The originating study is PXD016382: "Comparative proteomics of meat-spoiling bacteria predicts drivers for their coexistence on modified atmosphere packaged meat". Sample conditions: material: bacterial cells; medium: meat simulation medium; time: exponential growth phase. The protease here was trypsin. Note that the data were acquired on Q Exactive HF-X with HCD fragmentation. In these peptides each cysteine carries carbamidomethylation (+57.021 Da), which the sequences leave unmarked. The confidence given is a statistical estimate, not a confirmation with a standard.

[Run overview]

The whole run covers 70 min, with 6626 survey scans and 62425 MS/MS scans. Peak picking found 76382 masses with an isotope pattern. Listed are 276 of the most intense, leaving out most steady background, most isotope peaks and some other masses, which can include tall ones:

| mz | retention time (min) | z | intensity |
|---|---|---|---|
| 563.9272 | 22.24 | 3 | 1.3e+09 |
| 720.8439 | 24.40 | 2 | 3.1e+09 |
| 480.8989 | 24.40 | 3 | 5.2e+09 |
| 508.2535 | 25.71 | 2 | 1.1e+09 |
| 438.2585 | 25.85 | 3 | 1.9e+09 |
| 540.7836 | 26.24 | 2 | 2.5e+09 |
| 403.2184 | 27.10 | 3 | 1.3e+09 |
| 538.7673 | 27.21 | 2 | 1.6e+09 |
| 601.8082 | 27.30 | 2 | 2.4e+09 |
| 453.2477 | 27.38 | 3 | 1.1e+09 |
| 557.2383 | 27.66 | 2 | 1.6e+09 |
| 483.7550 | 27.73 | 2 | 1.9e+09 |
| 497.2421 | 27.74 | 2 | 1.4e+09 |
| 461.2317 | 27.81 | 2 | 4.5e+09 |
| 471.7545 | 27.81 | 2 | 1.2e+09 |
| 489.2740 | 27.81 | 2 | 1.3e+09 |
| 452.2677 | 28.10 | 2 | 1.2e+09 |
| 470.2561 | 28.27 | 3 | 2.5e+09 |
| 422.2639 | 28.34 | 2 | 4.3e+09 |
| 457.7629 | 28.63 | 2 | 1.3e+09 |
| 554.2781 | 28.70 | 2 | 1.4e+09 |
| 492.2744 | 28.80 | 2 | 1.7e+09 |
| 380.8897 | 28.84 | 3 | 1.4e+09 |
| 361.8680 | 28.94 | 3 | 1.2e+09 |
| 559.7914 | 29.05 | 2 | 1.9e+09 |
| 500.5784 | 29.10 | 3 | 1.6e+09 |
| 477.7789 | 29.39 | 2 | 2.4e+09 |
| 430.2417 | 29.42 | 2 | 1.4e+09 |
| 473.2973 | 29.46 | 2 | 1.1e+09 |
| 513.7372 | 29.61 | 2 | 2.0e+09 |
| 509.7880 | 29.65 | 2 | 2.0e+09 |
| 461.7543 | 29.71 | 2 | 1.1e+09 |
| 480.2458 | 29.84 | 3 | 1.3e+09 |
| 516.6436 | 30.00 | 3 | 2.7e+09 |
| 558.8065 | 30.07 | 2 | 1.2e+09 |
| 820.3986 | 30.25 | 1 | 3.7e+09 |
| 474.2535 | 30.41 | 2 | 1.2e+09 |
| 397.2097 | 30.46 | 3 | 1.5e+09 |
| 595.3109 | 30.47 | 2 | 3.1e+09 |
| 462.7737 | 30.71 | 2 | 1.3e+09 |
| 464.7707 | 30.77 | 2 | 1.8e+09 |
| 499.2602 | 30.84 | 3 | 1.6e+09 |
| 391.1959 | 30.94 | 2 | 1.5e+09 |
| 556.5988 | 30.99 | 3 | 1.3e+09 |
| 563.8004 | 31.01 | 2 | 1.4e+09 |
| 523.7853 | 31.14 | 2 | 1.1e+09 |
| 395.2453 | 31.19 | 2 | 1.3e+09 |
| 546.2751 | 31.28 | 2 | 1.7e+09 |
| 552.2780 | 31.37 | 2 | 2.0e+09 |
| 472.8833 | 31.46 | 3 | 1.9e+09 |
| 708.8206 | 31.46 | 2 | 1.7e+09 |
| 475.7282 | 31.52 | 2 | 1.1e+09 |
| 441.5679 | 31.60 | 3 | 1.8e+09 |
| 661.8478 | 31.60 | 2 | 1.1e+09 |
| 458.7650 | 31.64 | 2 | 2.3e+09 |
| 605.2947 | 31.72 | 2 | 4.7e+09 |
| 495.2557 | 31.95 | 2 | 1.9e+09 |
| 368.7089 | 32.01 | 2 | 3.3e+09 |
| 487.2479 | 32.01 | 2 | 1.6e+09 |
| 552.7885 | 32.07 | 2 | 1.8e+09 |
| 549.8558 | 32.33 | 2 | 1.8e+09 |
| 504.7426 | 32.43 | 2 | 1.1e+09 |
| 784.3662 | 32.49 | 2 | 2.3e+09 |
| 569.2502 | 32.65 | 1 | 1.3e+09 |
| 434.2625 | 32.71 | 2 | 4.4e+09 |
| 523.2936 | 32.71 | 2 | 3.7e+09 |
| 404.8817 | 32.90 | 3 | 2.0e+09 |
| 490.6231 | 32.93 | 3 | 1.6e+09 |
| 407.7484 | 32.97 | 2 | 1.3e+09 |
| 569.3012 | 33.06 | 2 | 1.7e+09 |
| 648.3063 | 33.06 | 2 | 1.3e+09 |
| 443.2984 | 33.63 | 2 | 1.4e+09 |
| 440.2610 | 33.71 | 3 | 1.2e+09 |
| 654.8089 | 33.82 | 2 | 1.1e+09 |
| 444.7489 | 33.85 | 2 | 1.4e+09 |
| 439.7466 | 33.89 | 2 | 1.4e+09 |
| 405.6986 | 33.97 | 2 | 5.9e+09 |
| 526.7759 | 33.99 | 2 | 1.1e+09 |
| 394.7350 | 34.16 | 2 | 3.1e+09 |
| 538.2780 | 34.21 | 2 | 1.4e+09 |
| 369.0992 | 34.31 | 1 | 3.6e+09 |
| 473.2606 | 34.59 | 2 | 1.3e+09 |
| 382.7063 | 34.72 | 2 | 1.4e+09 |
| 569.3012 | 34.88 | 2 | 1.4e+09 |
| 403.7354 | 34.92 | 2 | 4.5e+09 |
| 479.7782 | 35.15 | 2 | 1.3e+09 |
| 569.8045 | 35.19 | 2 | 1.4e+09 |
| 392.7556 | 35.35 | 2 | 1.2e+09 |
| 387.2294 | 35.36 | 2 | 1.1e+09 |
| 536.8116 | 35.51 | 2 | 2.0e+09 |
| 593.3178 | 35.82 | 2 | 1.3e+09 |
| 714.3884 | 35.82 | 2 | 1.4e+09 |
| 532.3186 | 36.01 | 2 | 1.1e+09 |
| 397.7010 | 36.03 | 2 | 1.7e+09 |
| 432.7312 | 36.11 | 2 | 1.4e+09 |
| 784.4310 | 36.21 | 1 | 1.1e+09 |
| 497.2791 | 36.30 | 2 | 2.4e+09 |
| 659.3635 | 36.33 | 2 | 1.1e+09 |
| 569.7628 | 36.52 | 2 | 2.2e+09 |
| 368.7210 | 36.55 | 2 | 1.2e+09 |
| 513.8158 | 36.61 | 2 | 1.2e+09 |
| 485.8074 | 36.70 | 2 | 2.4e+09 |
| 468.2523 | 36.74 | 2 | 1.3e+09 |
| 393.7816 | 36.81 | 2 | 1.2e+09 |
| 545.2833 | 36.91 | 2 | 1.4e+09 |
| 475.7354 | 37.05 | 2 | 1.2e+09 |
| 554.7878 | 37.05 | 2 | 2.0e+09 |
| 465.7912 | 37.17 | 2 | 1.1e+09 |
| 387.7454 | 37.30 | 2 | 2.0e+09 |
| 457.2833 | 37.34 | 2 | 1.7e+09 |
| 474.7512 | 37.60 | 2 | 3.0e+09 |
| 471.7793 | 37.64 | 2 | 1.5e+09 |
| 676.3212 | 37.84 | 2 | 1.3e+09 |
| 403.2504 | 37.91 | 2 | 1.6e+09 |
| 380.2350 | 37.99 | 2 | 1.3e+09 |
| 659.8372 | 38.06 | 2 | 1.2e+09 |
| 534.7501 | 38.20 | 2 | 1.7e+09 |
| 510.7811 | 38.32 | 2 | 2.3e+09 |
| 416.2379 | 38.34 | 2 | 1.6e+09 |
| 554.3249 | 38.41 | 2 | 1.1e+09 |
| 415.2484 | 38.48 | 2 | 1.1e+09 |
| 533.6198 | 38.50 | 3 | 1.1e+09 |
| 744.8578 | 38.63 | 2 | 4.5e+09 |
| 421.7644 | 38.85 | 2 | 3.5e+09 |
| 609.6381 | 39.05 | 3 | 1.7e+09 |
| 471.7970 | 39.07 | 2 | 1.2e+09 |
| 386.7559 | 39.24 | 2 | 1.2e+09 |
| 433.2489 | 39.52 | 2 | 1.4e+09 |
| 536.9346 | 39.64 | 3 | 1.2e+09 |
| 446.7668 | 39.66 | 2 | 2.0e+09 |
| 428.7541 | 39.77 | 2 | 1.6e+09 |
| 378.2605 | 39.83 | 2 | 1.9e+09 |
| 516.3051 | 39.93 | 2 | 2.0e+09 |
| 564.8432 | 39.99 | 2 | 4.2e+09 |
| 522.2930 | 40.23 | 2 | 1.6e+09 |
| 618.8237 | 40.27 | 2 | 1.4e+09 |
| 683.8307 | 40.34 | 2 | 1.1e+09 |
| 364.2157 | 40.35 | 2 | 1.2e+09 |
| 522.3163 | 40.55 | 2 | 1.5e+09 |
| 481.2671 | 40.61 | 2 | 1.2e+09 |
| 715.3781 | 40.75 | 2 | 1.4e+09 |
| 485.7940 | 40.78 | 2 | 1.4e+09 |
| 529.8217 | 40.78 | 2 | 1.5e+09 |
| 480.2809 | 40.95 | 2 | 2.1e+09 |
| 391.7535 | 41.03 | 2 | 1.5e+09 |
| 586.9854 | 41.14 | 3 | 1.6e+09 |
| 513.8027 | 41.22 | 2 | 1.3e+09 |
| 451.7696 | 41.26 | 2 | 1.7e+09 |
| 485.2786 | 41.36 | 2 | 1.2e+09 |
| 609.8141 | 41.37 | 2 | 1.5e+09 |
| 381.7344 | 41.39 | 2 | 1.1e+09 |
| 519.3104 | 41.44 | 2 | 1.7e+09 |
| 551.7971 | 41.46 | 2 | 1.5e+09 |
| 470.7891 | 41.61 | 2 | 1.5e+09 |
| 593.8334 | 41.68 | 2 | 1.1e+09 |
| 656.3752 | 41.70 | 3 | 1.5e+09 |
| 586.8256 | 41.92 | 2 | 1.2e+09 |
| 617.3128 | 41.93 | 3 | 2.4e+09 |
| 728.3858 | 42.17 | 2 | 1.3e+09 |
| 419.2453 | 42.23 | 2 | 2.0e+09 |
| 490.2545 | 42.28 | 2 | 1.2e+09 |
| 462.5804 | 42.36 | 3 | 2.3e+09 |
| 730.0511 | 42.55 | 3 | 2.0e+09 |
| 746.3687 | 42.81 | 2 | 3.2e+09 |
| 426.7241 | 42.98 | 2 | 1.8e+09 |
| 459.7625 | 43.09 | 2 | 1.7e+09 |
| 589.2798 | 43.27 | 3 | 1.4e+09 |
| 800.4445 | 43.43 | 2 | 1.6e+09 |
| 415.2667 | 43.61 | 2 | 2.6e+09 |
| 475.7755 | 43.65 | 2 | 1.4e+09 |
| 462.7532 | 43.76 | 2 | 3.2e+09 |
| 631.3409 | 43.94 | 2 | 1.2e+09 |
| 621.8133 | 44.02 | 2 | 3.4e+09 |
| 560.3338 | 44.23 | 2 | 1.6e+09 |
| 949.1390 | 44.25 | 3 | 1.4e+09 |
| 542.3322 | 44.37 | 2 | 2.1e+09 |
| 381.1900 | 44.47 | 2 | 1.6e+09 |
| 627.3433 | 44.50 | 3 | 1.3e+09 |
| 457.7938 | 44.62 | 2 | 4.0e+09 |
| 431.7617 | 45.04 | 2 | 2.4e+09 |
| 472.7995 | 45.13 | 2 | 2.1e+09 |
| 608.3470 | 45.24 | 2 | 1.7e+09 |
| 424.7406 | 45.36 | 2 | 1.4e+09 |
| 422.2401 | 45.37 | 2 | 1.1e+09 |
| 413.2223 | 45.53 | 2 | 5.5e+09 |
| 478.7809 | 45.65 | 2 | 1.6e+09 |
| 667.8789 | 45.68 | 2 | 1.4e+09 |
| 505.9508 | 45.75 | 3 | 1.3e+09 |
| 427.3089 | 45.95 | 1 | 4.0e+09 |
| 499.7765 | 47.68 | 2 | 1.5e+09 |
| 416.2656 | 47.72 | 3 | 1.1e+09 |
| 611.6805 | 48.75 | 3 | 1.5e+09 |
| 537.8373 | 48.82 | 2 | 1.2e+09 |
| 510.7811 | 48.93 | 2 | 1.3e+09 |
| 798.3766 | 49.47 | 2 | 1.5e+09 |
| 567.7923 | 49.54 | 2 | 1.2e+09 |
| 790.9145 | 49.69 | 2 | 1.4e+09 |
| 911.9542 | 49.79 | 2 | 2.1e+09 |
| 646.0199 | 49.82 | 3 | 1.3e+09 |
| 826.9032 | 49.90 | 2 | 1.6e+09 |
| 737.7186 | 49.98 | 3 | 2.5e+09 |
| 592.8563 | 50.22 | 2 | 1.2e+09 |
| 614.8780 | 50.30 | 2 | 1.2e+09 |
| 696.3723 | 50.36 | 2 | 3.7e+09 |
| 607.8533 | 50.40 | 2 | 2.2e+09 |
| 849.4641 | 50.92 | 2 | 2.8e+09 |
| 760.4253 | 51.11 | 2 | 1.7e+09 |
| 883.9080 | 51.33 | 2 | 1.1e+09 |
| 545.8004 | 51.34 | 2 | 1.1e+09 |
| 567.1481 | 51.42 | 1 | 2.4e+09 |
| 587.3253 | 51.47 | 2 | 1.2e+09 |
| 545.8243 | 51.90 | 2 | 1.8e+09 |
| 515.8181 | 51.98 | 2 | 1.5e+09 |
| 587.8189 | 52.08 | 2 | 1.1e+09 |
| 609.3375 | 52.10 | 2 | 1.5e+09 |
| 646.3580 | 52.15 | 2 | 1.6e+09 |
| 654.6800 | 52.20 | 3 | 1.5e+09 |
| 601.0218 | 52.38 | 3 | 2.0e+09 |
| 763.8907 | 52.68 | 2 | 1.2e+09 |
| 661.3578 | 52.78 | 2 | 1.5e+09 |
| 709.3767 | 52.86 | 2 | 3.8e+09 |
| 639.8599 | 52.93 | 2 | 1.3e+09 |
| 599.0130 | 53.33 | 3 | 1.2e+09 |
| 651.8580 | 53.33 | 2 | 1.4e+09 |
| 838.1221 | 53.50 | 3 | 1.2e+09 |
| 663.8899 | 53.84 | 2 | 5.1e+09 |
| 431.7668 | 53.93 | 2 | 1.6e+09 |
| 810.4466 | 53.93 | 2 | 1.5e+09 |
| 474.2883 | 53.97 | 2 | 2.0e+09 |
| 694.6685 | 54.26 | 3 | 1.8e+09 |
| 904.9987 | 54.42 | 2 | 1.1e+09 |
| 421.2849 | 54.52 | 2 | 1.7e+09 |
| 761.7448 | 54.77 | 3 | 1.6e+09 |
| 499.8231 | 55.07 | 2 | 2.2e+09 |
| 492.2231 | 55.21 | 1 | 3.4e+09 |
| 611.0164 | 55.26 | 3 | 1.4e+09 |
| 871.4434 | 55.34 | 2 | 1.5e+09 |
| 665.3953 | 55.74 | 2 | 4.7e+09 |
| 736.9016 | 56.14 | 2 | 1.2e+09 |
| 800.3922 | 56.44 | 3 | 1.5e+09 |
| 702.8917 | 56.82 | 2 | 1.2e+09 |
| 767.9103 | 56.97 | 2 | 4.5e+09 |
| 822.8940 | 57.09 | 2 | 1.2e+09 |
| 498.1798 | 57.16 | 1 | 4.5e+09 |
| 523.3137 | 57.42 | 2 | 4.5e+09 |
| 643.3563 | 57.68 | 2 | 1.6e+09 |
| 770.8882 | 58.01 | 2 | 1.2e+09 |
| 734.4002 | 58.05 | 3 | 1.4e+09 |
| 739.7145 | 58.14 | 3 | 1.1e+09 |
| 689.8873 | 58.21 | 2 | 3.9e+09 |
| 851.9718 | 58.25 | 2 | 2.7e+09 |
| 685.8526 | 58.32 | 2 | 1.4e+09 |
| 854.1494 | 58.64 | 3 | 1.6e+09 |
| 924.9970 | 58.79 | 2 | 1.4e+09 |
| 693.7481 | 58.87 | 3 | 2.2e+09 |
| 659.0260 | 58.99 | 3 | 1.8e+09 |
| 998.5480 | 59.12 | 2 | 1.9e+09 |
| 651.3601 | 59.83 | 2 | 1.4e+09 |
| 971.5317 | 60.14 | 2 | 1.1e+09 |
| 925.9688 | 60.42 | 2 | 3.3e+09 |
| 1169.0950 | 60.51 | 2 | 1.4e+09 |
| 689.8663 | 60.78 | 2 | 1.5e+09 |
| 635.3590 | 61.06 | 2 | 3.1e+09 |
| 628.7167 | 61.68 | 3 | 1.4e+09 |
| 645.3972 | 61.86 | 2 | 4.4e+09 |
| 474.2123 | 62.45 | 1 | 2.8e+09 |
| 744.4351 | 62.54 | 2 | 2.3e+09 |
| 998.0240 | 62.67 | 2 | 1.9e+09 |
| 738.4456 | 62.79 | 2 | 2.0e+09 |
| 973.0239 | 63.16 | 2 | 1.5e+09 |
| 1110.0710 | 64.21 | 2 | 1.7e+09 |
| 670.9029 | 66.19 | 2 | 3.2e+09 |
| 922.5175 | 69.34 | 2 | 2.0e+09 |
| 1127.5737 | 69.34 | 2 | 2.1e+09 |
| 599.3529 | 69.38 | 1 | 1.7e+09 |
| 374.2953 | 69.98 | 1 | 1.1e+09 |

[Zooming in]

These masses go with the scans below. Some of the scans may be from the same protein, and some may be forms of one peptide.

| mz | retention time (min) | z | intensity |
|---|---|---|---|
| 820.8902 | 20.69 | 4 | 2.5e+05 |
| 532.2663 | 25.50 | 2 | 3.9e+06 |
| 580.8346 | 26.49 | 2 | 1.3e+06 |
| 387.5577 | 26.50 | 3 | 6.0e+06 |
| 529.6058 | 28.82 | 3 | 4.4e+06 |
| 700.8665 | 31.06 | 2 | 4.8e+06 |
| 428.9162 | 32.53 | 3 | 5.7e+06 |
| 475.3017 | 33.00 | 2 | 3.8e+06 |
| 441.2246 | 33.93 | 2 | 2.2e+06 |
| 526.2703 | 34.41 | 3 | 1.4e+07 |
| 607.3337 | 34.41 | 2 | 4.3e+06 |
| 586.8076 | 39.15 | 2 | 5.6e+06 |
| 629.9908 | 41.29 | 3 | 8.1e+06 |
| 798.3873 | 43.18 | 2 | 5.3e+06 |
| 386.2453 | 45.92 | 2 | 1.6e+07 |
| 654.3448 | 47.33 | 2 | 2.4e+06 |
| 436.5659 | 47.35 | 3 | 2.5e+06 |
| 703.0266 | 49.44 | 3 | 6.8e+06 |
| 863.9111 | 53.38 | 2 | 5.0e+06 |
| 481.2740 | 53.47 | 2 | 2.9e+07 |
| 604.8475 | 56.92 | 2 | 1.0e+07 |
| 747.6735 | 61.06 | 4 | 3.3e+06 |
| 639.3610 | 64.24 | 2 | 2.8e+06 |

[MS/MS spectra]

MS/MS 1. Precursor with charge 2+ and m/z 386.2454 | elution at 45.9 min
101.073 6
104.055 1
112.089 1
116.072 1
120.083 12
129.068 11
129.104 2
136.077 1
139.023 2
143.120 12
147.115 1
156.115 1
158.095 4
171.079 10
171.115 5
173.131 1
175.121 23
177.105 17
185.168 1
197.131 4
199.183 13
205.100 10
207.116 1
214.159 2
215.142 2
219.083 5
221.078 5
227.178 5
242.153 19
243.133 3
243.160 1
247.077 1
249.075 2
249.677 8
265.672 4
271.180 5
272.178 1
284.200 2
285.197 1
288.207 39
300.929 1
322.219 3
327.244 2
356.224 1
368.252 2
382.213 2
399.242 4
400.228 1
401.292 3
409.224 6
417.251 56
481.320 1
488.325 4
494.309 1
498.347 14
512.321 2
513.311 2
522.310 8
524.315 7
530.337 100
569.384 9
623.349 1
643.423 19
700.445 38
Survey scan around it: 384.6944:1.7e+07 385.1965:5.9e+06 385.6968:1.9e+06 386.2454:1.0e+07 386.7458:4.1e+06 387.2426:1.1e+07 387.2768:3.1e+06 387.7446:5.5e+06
Fragment annotation: 175.121 [y1 +R] | 288.207 [y2 +L] | 417.251 [y3 +E] | 530.337 [y4 +L] | 265.672 [y4²⁺] | 643.423 [y5 +L] | 700.445 [y6 +G] | 129.068 [b2 +AG] | 242.153 [b3 +L] | 158.095 [y1-NH3] | 271.180 [y2-NH3] | 399.242 [y3-H2O] | 400.228 [y3-NH3] | 512.321 [y4-H2O] | 513.311 [y4-NH3] | 101.073 [a2] | 214.159 [a3] | 143.120 [internal GL-CO] | 171.115 [internal GL] | 199.183 [internal LL-CO] | 227.178 [internal LL] | 284.200 [internal GLL] | 356.224 [internal LLE] | 112.089 [immonium R-NH3]
Top hit: AGLLELR
P(correct): 0.95

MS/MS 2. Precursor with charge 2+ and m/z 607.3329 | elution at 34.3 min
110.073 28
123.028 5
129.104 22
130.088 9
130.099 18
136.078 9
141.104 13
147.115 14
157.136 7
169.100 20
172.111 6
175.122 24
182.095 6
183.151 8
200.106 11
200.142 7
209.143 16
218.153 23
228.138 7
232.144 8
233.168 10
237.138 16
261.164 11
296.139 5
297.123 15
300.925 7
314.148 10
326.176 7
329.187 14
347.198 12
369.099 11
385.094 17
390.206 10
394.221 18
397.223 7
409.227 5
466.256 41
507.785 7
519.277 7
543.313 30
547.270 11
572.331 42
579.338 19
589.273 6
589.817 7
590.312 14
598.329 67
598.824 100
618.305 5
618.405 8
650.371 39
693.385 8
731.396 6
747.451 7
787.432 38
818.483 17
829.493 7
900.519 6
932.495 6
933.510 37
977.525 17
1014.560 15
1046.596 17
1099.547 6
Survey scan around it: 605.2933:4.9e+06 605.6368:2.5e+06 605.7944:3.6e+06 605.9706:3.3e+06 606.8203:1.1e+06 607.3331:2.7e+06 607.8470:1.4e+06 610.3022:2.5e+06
Fragment annotation: 175.122 [y1 +R] | 579.338 [y4 +LYQ] | 650.371 [y5 +A] | 787.432 [y6 +H] | 394.221 [y6²⁺] | 900.519 [y7 +L] | 1014.560 [y8 +N] | 507.785 [y8²⁺] | 200.106 [b2 +QA] | 314.148 [b3 +N] | 182.095 [b2-H2O] | 296.139 [b3-H2O] | 297.123 [b3-NH3] | 409.227 [b4-H2O] | 547.270 [b5-NH3] | 618.305 [b6-NH3] | 731.396 [b7-NH3] | 172.111 [a2] | 598.329 [parent-H2O²⁺] | 598.824 [parent-NH3²⁺] | 200.142 [internal NL-CO] | 228.138 [internal NL] | 110.073 [immonium H] | 136.078 [immonium Y]
Top hit: QANLHALYQR
P(correct): 0.99

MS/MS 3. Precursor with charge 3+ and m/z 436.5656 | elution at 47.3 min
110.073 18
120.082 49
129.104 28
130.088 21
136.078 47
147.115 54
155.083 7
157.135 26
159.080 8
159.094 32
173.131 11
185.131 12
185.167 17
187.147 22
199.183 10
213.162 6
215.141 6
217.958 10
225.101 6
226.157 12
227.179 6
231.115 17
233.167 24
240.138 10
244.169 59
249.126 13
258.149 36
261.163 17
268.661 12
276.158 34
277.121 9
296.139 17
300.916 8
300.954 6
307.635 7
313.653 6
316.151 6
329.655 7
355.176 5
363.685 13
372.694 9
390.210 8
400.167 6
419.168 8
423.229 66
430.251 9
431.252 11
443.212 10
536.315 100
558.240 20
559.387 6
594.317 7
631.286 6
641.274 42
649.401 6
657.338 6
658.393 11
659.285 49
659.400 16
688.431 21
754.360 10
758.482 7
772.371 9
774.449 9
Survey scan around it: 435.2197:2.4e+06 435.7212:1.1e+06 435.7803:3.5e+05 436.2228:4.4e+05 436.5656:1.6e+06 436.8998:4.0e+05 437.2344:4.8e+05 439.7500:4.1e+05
Fragment annotation: 147.115 [y1 +K] | 276.158 [y2 +E] | 423.229 [y3 +F] | 536.315 [y4 +L] | 268.661 [y4²⁺] | 649.401 [y5 +I] | 159.080 [b2 +AS] | 296.139 [b3 +H] | 443.212 [b4 +F] | 558.240 [b5 +D] | 659.285 [b6 +T] | 772.371 [b7 +I] | 129.104 [y1-H2O] | 130.088 [y1-NH3] | 258.149 [y2-H2O] | 641.274 [b6-H2O] | 754.360 [b7-H2O] | 187.147 [internal TI-CO] | 199.183 [internal IL-CO] | 215.141 [internal TI] | 225.101 [internal SH] | 227.179 [internal IL] | 233.167 [internal LF-CO] | 249.126 [internal FE-CO] | 261.163 [internal LF] | 277.121 [internal FE] | 390.210 [internal LFE] | 400.167 [internal HFD] | 110.073 [immonium H] | 120.082 [immonium F]
Top hit: ASHFDTILFEK
P(correct): 0.99

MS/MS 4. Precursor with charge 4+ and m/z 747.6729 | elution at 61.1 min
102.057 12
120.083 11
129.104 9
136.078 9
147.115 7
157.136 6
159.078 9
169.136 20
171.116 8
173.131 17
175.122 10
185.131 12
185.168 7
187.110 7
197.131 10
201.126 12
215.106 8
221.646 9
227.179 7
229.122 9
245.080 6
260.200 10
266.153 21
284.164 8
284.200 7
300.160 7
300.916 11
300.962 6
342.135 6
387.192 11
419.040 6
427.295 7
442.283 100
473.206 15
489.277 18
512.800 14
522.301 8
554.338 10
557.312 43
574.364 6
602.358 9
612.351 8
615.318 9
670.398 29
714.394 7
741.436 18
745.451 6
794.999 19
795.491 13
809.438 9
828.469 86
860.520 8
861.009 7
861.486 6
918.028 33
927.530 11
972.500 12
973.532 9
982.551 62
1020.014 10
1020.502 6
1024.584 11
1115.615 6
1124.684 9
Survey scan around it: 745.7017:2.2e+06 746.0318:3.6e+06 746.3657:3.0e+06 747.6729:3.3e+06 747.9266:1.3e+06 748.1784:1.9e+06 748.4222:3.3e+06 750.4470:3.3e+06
Fragment annotation: 175.122 [y1 +R] | 442.283 [y4 +PIG] | 221.646 [y4²⁺] | 557.312 [y5 +D] | 670.398 [y6 +L] | 741.436 [y7 +A] | 828.469 [y8 +S] | 1024.584 [y10 +PV] | 512.800 [y10²⁺] | 171.116 [b2 +LG] | 284.200 [b3 +I] | 554.338 [b6 +AQA] | 745.451 [b14²⁺] | 794.999 [b15²⁺ +V] | 860.520 [b16²⁺ +M] | 918.028 [b17²⁺ +D] | 612.351 [b17³⁺] | 982.551 [b18²⁺ +E] | 1115.615 [b21-NH3²⁺] | 157.136 [internal IA-CO] | 159.078 [internal SA] | 169.136 [internal PV-CO] | 185.131 [internal IA] | 187.110 [internal VS] | 197.131 [internal PV] | 201.126 [internal LD-CO] | 227.179 [internal IL] | 229.122 [internal LD] | 245.080 [internal DE] | 266.153 [internal PVS-H2O] | 284.164 [internal PVS] | 300.160 [internal ALD] | 342.135 [internal DEP] | 387.192 [internal SALD] | 102.057 [immonium E] | 120.083 [immonium F]
Top hit: LGIAQAILHKPSFLVMDEPVSALDPIGR
P(correct): 0.90

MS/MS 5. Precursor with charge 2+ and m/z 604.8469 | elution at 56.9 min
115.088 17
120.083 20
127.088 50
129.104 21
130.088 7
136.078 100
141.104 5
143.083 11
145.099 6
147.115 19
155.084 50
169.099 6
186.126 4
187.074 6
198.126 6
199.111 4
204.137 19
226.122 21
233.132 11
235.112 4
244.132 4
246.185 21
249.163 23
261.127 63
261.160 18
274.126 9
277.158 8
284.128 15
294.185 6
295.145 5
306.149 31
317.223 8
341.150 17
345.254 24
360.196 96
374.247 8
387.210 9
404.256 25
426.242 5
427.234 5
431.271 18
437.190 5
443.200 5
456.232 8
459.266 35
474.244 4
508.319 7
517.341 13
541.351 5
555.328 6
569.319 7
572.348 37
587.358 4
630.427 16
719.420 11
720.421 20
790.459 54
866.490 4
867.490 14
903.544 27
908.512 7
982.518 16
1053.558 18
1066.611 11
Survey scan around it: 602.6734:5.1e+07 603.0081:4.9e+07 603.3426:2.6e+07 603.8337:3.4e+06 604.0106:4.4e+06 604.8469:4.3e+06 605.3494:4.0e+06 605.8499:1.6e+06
Fragment annotation: 147.115 [y1 +K] | 204.137 [y2 +G] | 317.223 [y3 +I] | 404.256 [y4 +S] | 517.341 [y5 +L] | 630.427 [y6 +L] | 790.459 [y7 +C] | 903.544 [y8 +L] | 1066.611 [y9 +Y] | 143.083 [b2 +AA] | 306.149 [b3 +Y] | 129.104 [y1-H2O] | 130.088 [y1-NH3] | 186.126 [y2-H2O] | 115.088 [a2] | 387.210 [internal LCL] | 437.190 [internal YLC] | 474.244 [internal CLLS] | 136.078 [immonium Y]
Top hit: AAYLCLLSIGK
P(correct): 0.99

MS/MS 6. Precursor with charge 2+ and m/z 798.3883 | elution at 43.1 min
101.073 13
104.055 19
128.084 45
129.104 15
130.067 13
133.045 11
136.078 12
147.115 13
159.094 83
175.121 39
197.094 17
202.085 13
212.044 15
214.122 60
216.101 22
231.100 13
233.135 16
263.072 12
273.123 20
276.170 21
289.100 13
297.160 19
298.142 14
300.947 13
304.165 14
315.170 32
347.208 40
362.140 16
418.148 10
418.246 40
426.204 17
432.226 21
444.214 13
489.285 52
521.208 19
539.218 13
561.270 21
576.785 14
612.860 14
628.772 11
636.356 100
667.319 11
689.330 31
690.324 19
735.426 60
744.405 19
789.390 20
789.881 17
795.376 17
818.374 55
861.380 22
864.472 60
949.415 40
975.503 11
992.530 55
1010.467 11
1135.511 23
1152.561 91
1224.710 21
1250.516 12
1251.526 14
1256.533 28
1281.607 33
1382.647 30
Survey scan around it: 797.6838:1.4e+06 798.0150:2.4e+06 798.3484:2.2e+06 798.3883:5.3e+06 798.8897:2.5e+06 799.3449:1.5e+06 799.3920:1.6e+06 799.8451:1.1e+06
Fragment annotation: 175.121 [y1 +R] | 304.165 [y2 +E] | 1152.561 [y10] | 576.785 [y10²⁺] | 1281.607 [y11 +E] | 315.170 [b3 +INS] | 444.214 [b4 +E] | 297.160 [b3-H2O] | 298.142 [b3-NH3] | 426.204 [b4-H2O] | 789.390 [parent-H2O²⁺] | 789.881 [parent-NH3²⁺] | 104.055 [immonium M]
Top hit: INSERNM(ox)SSSIGER
P(correct): 0.30

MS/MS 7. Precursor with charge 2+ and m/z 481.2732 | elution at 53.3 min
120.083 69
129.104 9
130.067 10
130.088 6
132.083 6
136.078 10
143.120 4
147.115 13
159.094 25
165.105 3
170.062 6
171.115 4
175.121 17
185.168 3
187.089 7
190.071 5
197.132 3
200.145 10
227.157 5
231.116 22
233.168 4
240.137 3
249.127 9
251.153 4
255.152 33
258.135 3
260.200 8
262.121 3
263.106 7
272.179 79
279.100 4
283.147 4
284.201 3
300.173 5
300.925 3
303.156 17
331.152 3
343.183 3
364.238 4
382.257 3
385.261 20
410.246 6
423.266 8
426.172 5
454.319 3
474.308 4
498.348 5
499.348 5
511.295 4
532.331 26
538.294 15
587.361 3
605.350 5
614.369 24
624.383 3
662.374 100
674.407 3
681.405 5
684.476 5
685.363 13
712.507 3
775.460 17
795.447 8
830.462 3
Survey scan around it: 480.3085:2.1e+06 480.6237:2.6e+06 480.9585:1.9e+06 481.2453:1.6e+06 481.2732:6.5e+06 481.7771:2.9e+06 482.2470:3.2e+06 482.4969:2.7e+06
Fragment annotation: 175.121 [y1 +R] | 474.308 [y4 +SLV] | 605.350 [y5 +M] | 662.374 [y6 +G] | 775.460 [y7 +I] | 300.173 [b2 +WI] | 272.179 [a2] | 159.094 [immonium W]
Top hit: WIGMSLVR
P(correct): 0.99

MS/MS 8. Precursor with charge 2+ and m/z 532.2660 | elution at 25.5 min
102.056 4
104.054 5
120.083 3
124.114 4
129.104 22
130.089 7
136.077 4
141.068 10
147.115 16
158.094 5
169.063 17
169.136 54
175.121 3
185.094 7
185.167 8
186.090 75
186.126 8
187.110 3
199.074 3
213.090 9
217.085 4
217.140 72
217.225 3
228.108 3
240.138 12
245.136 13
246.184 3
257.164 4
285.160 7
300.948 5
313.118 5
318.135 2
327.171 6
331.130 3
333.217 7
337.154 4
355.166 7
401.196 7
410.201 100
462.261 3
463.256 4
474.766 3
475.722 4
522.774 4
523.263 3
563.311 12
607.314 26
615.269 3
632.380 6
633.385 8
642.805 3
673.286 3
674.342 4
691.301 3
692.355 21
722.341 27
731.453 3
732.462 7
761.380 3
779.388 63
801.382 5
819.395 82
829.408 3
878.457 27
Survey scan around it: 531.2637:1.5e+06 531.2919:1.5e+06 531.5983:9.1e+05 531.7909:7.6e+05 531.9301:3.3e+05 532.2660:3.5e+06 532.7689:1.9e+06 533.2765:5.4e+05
Fragment annotation: 147.115 [y1 +K] | 463.256 [y4 +STQ] | 607.314 [y6 +GS] | 722.341 [y7 +D] | 819.395 [y8 +P] | 410.201 [y8²⁺] | 475.722 [y9²⁺ +M] | 245.136 [b2 +IM] | 129.104 [y1-H2O] | 130.089 [y1-NH3] | 257.164 [y2-H2O] | 801.382 [y8-H2O] | 401.196 [y8-H2O²⁺] | 217.140 [a2] | 523.263 [parent-H2O²⁺] | 185.094 [internal PD-CO] | 213.090 [internal PD] | 104.054 [immonium M]
Top hit: IMPDGSSTQK
P(correct): 0.99
Likely also present: ANVSETESVK (2+), giving 186.090 [b2] | 246.184 [y2] | 285.160 [b3] | 333.217 [y3] | 462.261 [y4] | 563.311 [y5] | 692.355 [y6] | 779.388 [y7] | 878.457 [y8]

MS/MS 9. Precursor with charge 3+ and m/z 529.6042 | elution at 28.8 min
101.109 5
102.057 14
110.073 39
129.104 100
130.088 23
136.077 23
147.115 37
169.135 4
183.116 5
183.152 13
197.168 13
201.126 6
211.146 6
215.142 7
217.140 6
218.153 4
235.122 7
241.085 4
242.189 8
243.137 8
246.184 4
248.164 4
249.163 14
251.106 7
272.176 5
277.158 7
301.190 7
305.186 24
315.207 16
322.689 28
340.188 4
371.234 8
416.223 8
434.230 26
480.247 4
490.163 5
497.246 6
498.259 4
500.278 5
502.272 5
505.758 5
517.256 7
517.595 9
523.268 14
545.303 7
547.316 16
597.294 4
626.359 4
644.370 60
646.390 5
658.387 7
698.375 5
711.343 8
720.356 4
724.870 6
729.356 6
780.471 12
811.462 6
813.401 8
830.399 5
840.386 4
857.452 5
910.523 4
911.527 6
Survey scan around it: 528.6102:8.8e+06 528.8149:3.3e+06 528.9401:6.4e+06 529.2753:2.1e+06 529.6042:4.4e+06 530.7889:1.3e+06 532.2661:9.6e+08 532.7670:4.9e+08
Fragment annotation: 147.115 [y1 +K] | 218.153 [y2 +A] | 315.207 [y3 +P] | 545.303 [y5 +ET] | 658.387 [y6 +L] | 235.122 [b2 +HP] | 129.104 [y1-H2O] | 130.088 [y1-NH3] | 201.126 [y2-NH3] | 517.256 [b5-H2O] | 101.109 [immonium K] | 102.057 [immonium E] | 110.073 [immonium H] | 136.077 [immonium Y]
Top hit: HPDGKNDYLETPAK with an M+2 precursor
P(correct): 0.90

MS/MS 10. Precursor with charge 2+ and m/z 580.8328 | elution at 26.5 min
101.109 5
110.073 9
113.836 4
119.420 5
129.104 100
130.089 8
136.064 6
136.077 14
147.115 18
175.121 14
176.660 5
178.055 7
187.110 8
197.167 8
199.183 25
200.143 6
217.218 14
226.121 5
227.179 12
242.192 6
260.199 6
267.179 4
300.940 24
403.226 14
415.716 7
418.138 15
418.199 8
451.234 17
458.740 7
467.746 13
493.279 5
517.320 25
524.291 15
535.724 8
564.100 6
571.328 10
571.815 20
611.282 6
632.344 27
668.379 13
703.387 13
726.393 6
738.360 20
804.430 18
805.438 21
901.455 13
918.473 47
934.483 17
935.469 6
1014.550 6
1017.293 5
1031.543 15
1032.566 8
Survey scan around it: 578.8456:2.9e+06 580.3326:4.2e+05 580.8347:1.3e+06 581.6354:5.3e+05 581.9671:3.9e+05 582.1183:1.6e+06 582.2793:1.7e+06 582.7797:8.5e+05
Fragment annotation: 147.115 [y1 +K] | 260.199 [y2 +L] | 668.379 [y6] | 805.438 [y7 +H] | 403.226 [y7²⁺] | 934.483 [y8 +E] | 467.746 [y8²⁺] | 524.291 [y9²⁺ +I] | 227.179 [b2 +II] | 493.279 [b4 +EH] | 415.716 [b7²⁺ +AEH] | 901.455 [b8 +A] | 451.234 [b8²⁺] | 1014.550 [b9 +L] | 129.104 [y1-H2O] | 130.089 [y1-NH3] | 458.740 [y8-H2O²⁺] | 199.183 [a2] | 101.109 [immonium K] | 110.073 [immonium H]
Top hit: IIEHAEHALK
P(correct): 0.99

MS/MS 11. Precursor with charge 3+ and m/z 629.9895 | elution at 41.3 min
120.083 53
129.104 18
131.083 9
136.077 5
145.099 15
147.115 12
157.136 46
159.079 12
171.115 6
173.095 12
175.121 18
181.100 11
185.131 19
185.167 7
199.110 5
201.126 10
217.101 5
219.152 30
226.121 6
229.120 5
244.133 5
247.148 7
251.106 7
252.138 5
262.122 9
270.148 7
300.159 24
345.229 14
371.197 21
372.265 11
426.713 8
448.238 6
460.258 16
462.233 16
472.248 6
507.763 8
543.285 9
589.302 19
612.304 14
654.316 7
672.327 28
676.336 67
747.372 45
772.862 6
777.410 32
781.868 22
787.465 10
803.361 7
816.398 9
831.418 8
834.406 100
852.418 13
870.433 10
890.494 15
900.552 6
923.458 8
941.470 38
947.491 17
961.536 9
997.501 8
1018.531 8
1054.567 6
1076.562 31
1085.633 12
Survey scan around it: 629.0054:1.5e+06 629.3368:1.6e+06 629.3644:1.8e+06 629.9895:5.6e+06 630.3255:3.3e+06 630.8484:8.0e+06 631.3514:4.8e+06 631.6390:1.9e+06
Fragment annotation: 175.121 [y1 +R] | 345.229 [y3 +AV] | 460.258 [y4 +D] | 589.302 [y5 +E] | 676.336 [y6 +S] | 747.372 [y7 +A] | 834.406 [y8 +S] | 947.491 [y9 +I] | 1018.531 [y10 +A] | 244.133 [b2 +DK] | 472.248 [b4 +DL] | 543.285 [b5 +A] | 672.327 [b6 +E] | 870.433 [b8 +PT] | 941.470 [b9 +A] | 816.398 [y8-H2O] | 226.121 [b2-H2O] | 654.316 [b6-H2O] | 852.418 [b8-H2O] | 426.713 [b8-H2O²⁺] | 923.458 [b9-H2O] | 462.233 [b9-H2O²⁺] | 131.083 [internal SA-CO] | 145.099 [internal TA-CO] | 159.079 [internal SA] | 171.115 [internal AV] | 173.095 [internal TA] | 181.100 [internal PT-H2O] | 199.110 [internal PT] | 201.126 [internal IS] | 229.120 [internal DL] | 252.138 [internal PTA-H2O] | 270.148 [internal PTA]
Top hit: DKDLAEPTAISASEDAVR
P(correct): 0.99
Likely also present: AIDAITETAVEK (2+), giving 147.115 [y1] | 185.131 [b2] | 300.159 [b3] | 371.197 [b4] | 777.410 [y7] | 890.494 [y8] | 961.536 [y9] | 1076.562 [y10]

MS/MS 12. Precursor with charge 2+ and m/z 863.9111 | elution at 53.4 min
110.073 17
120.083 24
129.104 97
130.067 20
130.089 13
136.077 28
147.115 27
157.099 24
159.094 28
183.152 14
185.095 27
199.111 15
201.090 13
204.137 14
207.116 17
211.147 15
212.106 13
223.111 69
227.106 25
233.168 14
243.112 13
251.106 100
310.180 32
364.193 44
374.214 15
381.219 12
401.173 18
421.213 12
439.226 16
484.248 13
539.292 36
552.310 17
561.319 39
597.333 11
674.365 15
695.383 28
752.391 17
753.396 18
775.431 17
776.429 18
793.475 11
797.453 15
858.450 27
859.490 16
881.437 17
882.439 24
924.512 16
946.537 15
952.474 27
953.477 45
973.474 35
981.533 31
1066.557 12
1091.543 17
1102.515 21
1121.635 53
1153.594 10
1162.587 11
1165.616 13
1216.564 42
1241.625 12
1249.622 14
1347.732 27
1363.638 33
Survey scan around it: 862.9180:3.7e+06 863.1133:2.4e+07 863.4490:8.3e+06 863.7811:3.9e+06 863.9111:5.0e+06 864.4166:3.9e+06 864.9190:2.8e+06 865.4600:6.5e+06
Fragment annotation: 147.115 [y1 +K] | 381.219 [y3 +SF] | 539.292 [y5 +GT] | 695.383 [y7 +GV] | 858.450 [y8 +Y] | 973.474 [y9 +D] | 1102.515 [y10 +E] | 1216.564 [y11 +N] | 1363.638 [y12 +F] | 251.106 [b2 +SY] | 364.193 [b3 +L] | 129.104 [y1-H2O] | 130.089 [y1-NH3] | 421.213 [y8-NH3²⁺] | 223.111 [a2] | 120.083 [immonium F] | 136.077 [immonium Y]
Top hit: SYLFNEDYGVGTSFK
P(correct): 0.99

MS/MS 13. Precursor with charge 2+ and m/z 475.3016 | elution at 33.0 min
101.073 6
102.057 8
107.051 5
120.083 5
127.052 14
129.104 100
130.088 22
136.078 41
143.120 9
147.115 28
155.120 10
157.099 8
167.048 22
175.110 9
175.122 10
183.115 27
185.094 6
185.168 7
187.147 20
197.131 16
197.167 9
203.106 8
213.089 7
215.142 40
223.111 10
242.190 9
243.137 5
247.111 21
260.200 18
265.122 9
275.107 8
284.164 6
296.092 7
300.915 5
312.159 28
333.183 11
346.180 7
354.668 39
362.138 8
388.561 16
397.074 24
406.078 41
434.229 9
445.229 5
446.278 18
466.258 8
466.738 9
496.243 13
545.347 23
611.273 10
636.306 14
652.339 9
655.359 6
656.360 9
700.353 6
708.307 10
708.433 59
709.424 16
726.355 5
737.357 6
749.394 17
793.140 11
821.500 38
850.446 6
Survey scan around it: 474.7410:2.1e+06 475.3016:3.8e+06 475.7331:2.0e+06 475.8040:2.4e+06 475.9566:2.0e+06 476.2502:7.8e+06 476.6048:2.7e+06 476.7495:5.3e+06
Fragment annotation: 175.122 [y1 +R] | 446.278 [y4 +AVT] | 545.347 [y5 +V] | 821.500 [y7 +LY] | 242.190 [b2 +KL] | 136.078 [immonium Y]
Top hit: KLYVAVTR
P(correct): 0.90

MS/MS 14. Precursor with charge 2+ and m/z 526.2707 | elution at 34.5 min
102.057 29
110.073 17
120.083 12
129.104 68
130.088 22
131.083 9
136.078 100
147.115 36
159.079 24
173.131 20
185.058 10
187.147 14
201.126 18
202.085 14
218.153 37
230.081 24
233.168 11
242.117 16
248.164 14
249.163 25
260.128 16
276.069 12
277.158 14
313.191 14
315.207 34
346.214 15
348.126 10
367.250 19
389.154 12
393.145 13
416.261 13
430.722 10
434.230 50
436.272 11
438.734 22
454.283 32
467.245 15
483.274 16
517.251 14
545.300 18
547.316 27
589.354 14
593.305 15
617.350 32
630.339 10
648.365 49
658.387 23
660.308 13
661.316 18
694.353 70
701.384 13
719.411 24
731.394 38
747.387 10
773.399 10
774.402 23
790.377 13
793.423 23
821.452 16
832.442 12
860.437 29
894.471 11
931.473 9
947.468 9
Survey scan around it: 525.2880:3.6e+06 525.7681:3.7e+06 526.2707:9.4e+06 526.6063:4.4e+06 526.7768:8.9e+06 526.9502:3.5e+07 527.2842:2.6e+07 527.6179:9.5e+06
Fragment annotation: 147.115 [y1 +K] | 218.153 [y2 +A] | 315.207 [y3 +P] | 416.261 [y4 +T] | 545.300 [y5 +E] | 658.387 [y6 +L] | 821.452 [y7 +Y] | 230.081 [b2 +ND] | 393.145 [b3 +Y] | 129.104 [y1-H2O] | 130.088 [y1-NH3] | 201.126 [y2-NH3] | 202.085 [a2] | 517.251 [parent-NH3²⁺] | 102.057 [immonium E] | 136.078 [immonium Y]
Top hit: NDYLETPAK with an M+1 precursor
P(correct): 0.99

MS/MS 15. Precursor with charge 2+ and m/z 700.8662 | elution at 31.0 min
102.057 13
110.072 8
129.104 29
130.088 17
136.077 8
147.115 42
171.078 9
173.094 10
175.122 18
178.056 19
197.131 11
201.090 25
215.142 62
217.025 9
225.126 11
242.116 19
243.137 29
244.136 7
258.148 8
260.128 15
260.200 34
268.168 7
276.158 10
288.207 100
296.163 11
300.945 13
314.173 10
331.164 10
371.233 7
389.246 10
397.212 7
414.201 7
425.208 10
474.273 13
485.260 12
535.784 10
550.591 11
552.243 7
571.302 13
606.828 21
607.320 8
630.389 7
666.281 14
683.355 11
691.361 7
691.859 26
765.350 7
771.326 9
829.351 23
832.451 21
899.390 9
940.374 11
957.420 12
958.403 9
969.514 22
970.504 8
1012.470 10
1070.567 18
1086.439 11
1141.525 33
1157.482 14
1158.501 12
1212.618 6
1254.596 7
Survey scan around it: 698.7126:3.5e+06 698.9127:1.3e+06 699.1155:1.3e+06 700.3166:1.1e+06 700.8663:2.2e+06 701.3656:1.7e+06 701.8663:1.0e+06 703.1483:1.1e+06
Fragment annotation: 147.115 [y1 +K] | 260.200 [y2 +I] | 389.246 [y3 +E] | 630.389 [y5 +QL] | 832.451 [y7 +SD] | 969.514 [y8 +H] | 485.260 [y8²⁺] | 1070.567 [y9 +T] | 535.784 [y9²⁺] | 571.302 [y10²⁺ +A] | 1212.618 [y11 +A] | 606.828 [y11²⁺] | 260.128 [b3 +STA] | 331.164 [b4 +A] | 771.326 [b8] | 899.390 [b9 +Q] | 1012.470 [b10 +L] | 1141.525 [b11 +E] | 1254.596 [b12 +I] | 129.104 [y1-H2O] | 130.088 [y1-NH3] | 371.233 [y3-H2O] | 171.078 [b2-H2O] | 242.116 [b3-H2O] | 414.201 [b5-H2O] | 691.859 [parent-H2O²⁺] | 102.057 [immonium E] | 110.072 [immonium H]
Top hit: STAATHSDQLEIK
P(correct): 0.99
Likely also present: ELAEQYNM(ox)EEK (2+), giving 243.137 [b2] | 276.158 [y2] | 314.173 [b3] | 552.243 [y4] | 666.281 [y5] | 829.351 [y6]

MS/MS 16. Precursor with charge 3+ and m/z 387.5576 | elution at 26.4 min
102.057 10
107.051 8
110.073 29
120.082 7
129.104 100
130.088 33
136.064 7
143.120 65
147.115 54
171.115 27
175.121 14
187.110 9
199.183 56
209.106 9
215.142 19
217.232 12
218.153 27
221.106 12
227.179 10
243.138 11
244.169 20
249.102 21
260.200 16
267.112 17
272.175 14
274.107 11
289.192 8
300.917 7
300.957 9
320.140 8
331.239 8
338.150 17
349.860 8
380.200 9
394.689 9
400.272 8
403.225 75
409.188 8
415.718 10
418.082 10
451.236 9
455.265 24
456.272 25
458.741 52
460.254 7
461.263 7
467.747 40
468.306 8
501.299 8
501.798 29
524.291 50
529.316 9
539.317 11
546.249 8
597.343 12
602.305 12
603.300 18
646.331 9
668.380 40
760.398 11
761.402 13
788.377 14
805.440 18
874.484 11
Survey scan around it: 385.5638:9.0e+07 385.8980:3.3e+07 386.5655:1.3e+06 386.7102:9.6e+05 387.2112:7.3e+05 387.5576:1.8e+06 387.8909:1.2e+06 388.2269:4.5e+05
The same neutral mass as scan 10, at another charge and at about the same time. The peaks in common include that scan's b8²⁺, y1, y2, y6, y7, y7²⁺, y8²⁺ and y9²⁺.
Fragment annotation: 147.115 [y1 +K] | 260.200 [y2 +L] | 331.239 [y3 +A] | 597.343 [y5 +EH] | 668.380 [y6 +A] | 805.440 [y7 +H] | 403.225 [y7²⁺] | 467.747 [y8²⁺ +E] | 524.291 [y9²⁺ +I] | 349.860 [y9³⁺] | 227.179 [b2 +II] | 415.718 [b7²⁺] | 451.236 [b8²⁺ +A] | 129.104 [y1-H2O] | 130.088 [y1-NH3] | 458.741 [y8-H2O²⁺] | 199.183 [a2] | 209.106 [internal HA] | 215.142 [internal IE-CO] | 243.138 [internal IE] | 249.102 [internal EH-H2O] | 267.112 [internal EH] | 320.140 [internal EHA-H2O] | 338.150 [internal EHA] | 380.200 [internal IEH] | 409.188 [internal AEHA] | 102.057 [immonium E] | 110.073 [immonium H]
Top hit: IIEHAEHALK
P(correct): 0.99

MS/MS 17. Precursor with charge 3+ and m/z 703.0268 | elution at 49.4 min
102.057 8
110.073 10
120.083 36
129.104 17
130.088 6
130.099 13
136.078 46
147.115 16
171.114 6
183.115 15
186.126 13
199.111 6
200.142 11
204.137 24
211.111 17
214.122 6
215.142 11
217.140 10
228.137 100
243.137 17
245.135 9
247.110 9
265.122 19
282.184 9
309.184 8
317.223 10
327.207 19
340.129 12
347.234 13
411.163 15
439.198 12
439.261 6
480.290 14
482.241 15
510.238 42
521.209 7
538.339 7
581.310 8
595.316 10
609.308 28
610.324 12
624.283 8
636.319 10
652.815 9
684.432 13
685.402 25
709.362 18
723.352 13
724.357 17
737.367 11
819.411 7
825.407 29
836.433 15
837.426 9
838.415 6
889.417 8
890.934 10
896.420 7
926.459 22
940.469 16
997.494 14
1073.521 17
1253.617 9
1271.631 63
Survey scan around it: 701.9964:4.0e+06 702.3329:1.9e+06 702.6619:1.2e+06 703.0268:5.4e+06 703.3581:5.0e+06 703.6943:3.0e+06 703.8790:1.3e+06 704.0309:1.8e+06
Fragment annotation: 147.115 [y1 +K] | 204.137 [y2 +G] | 317.223 [y3 +L] | 480.290 [y4 +Y] | 595.316 [y5 +D] | 724.357 [y6 +E] | 825.407 [y7 +T] | 926.459 [y8 +T] | 1073.521 [y9 +F] | 1271.631 [y11 +PT] | 636.319 [y11²⁺] | 890.934 [y16²⁺] | 940.469 [y17²⁺ +V] | 997.494 [y18²⁺ +N] | 228.137 [b2 +IN] | 327.207 [b3 +V] | 737.367 [b7] | 836.433 [b8 +V] | 129.104 [y1-H2O] | 130.088 [y1-NH3] | 186.126 [y2-H2O] | 1253.617 [y11-H2O] | 211.111 [b2-NH3] | 819.411 [b8-NH3] | 200.142 [a2] | 171.114 [internal VA] | 199.111 [internal PT] | 214.122 [internal NV] | 340.129 [internal SDH] | 439.198 [internal SDHV] | 102.057 [immonium E] | 110.073 [immonium H] | 120.083 [immonium F] | 136.078 [immonium Y]
Top hit: INVASDHVPTFTTEDYLGK
P(correct): 0.99

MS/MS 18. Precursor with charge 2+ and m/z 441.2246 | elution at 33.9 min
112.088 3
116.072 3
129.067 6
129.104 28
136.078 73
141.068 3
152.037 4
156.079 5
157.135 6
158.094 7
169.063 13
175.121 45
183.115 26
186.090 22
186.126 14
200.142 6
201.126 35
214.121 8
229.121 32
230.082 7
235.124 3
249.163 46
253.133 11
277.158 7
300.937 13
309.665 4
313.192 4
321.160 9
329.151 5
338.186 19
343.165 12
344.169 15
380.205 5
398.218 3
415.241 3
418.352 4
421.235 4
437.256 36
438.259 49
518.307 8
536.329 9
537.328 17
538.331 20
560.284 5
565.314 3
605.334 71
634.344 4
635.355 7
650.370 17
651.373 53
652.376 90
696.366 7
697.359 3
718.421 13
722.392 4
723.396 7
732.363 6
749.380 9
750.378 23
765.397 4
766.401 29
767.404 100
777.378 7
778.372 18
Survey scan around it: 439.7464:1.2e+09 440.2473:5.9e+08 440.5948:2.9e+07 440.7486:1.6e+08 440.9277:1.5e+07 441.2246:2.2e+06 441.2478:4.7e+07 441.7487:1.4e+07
Fragment annotation: 175.121 [y1 +R] | 338.186 [y2 +Y] | 565.314 [y4 +NL] | 186.090 [b2 +GQ] | 321.160 [y2-NH3] | 169.063 [b2-NH3] | 158.094 [a2] | 112.088 [immonium R-NH3] | 136.078 [immonium Y]
Top hit: GQMNLYR
P(correct): 0.35

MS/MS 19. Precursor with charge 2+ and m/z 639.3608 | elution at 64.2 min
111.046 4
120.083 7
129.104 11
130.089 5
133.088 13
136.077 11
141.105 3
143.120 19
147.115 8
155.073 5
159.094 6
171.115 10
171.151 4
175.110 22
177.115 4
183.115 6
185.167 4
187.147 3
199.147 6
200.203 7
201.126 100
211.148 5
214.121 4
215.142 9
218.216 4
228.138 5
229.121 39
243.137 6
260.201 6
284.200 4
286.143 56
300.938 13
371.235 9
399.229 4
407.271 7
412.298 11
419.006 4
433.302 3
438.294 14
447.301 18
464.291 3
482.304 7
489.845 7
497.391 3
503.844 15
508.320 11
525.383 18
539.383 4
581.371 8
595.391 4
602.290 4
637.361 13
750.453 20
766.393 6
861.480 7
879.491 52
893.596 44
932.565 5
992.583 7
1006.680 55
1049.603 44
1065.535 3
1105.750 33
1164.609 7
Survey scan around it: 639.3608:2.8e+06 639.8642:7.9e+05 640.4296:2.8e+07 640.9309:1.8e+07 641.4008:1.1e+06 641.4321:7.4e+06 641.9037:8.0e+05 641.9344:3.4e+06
Fragment annotation: 147.115 [y1 +K] | 260.201 [y2 +L] | 407.271 [y3 +F] | 508.320 [y4 +T] | 637.361 [y5 +E] | 750.453 [y6 +L] | 879.491 [y7 +E] | 992.583 [y8 +I] | 1049.603 [y9 +G] | 229.121 [b2 +DL] | 286.143 [b3 +G] | 399.229 [b4 +I] | 129.104 [y1-H2O] | 130.089 [y1-NH3] | 861.480 [y7-H2O] | 201.126 [a2] | 371.235 [a4] | 143.120 [internal LG-CO] | 171.115 [internal LG] | 215.142 [internal IE-CO] | 243.137 [internal IE] | 284.200 [internal LGI] | 120.083 [immonium F]
Top hit: DLGIELETFLK
P(correct): 0.99

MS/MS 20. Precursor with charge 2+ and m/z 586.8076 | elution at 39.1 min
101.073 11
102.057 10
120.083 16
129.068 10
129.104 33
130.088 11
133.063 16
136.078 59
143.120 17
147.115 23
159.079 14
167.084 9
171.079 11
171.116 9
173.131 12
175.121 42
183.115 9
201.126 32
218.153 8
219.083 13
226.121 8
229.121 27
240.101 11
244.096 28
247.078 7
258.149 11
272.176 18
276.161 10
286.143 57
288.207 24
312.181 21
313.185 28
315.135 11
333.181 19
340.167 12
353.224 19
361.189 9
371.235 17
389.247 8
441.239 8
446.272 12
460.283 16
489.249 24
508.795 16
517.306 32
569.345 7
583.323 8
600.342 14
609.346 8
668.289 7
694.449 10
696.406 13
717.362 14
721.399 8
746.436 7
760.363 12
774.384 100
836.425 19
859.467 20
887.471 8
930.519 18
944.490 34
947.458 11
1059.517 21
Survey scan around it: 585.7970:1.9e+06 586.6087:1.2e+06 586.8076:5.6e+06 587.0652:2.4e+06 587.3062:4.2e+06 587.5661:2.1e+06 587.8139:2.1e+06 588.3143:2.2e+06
Fragment annotation: 175.121 [y1 +R] | 361.189 [y3 +AD] | 489.249 [y4 +Q] | 717.362 [y6 +EV] | 774.384 [y7 +G] | 887.471 [y8 +L] | 944.490 [y9 +G] | 1059.517 [y10 +D] | 229.121 [b2 +LD] | 286.143 [b3 +G] | 201.126 [a2] | 258.149 [a3] | 315.135 [internal QAD] | 101.073 [immonium Q] | 102.057 [immonium E]
Top hit: LDGLGEVQADR
P(correct): 0.99
Likely also present: RAGKPLAPGANPSYQDGAFLGEK (4+), giving 147.115 [y1] | 276.161 [y2] | 333.181 [y3] | 694.449 [b7] | 721.399 [y7] | 836.425 [y8]

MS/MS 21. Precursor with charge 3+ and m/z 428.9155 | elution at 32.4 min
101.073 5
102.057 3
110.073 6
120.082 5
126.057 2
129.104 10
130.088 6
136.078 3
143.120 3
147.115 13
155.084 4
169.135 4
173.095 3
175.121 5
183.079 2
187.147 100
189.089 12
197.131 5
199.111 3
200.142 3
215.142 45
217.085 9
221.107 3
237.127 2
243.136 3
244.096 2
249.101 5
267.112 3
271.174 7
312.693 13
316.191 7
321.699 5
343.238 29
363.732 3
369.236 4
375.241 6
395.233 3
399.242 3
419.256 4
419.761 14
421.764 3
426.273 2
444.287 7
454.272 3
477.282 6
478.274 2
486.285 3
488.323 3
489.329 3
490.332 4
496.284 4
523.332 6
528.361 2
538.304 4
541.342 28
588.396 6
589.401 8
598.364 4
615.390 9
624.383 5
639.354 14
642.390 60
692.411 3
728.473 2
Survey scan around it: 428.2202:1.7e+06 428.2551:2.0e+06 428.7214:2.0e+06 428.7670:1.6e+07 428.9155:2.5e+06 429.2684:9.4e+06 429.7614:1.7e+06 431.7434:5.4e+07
Fragment annotation: 147.115 [y1 +K] | 343.238 [y3 +PV] | 528.361 [y5 +GK] | 615.390 [y6 +S] | 728.473 [y7 +I] | 421.764 [y8²⁺ +N] | 486.285 [y9²⁺ +E] | 129.104 [y1-H2O] | 130.088 [y1-NH3] | 598.364 [y6-NH3] | 477.282 [y9-H2O²⁺] | 183.079 [b2-H2O] | 102.057 [a1] | 173.095 [a2]
Top hit: EALENISGKPVK
P(correct): 0.90

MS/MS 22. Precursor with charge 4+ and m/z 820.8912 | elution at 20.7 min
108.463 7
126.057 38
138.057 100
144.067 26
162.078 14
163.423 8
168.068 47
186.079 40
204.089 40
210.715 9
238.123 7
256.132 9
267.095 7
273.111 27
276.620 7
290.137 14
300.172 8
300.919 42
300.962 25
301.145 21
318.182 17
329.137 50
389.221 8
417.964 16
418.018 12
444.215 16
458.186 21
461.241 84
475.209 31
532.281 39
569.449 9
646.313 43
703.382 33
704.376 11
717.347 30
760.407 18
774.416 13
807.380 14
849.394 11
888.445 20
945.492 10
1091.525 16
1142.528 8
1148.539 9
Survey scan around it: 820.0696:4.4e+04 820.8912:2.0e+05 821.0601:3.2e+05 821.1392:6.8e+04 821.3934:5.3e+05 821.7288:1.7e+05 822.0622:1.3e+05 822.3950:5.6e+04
Fragment annotation: none
Top hit: no reliable match

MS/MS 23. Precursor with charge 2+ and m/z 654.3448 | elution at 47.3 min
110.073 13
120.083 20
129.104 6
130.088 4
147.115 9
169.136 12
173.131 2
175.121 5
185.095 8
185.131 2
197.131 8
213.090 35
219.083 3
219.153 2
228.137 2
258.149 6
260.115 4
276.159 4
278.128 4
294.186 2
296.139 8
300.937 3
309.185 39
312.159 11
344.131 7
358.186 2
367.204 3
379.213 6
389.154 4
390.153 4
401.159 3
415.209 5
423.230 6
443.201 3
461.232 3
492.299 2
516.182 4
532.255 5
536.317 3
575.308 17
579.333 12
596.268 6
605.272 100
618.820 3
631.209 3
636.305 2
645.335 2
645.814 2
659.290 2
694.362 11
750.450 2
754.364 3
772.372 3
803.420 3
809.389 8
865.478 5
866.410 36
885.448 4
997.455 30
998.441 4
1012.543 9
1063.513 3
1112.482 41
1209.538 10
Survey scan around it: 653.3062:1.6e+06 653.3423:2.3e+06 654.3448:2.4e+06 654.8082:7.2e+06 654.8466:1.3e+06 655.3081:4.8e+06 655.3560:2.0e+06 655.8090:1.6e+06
Same neutral mass as scan 3, at another charge and at about the same time. The peaks in common include that scan's b3, b6, b7, y1, y2, y3 and y4.
Fragment annotation: 147.115 [y1 +K] | 276.159 [y2 +E] | 423.230 [y3 +F] | 536.317 [y4 +L] | 750.450 [y6 +TI] | 865.478 [y7 +D] | 1012.543 [y8 +F] | 575.308 [y9²⁺ +H] | 618.820 [y10²⁺ +S] | 296.139 [b3 +ASH] | 659.290 [b6 +FDT] | 772.372 [b7 +I] | 129.104 [y1-H2O] | 130.088 [y1-NH3] | 258.149 [y2-H2O] | 278.128 [b3-H2O] | 754.364 [b7-H2O] | 645.335 [parent-H2O²⁺] | 110.073 [immonium H] | 120.083 [immonium F]
Top hit: ASHFDTILFEK
P(correct): 0.99

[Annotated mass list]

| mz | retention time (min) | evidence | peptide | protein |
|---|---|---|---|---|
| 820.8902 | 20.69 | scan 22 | unassigned | - |
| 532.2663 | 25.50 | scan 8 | IMPDGSSTQK | Phage tail family protein (A0AAW9K114) |
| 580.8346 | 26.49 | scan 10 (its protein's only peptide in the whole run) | IIEHAEHALK | PRD domain-containing protein (A0AAW9K9I7) (rests on one peptide) |
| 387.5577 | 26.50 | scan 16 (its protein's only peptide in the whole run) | IIEHAEHALK | PRD domain-containing protein (A0AAW9K9I7) (rests on one peptide) |
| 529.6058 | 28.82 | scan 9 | HPDGKNDYLETPAK with an M+2 precursor | addA |
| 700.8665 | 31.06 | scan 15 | STAATHSDQLEIK | Phage tail family protein (A0AAW9K114) |
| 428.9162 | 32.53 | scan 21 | EALENISGKPVK | addA |
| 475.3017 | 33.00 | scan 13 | KLYVAVTR | addA |
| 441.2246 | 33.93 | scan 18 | GQMNLYR (only a guess) | addA, if the peptide is right |
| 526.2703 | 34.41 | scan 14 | NDYLETPAK with an M+1 precursor | addA |
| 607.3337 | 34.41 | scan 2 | QANLHALYQR | addA |
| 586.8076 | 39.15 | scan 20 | LDGLGEVQADR | Phage tail family protein (A0AAW9K114) |
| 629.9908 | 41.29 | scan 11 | DKDLAEPTAISASEDAVR | addA |
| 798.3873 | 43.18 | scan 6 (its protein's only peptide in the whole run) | INSERNM(ox)SSSIGER (only a guess) | Uncharacterized protein (A0AAW9K3Y0), if the peptide is right (rests on one peptide) |
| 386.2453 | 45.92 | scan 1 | AGLLELR | Phage tail family protein (A0AAW9K114) |
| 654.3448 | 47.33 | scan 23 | ASHFDTILFEK | addA |
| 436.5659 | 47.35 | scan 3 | ASHFDTILFEK | addA |
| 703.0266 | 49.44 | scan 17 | INVASDHVPTFTTEDYLGK | Phage tail family protein (A0AAW9K114) |
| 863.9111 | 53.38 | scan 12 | SYLFNEDYGVGTSFK | addA |
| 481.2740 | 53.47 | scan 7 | WIGMSLVR | addA |
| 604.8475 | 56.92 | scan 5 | AAYLCLLSIGK | addA |
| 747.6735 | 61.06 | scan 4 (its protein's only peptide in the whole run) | LGIAQAILHKPSFLVMDEPVSALDPIGR | ABC transporter ATP-binding protein (A0AAW9K1E9) (rests on one peptide) |
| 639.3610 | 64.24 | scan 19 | DLGIELETFLK | Phage tail family protein (A0AAW9K114) |

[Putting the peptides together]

- Scans 1, 8, 15, 17, 19 and 20: 6 peptides of Phage tail family protein (RAK27_06030, A0AAW9K114). These scans cover residues 39-49, 100-106, 116-134, 180-190, 224-233 and 292-304 of its 314 residues.
- Scans 2, 3, 5, 7, 9, 11, 12, 13, 14, 21 and 23: 10 peptides of ATP-dependent helicase/nuclease subunit A (addA, A0AAW9JRN0). These scans cover residues 700-710, 757-766, 792-809, 841-855, 886-893, 939-960 and 1234-1256 of its 1262 residues. Scan 18 may belong here too.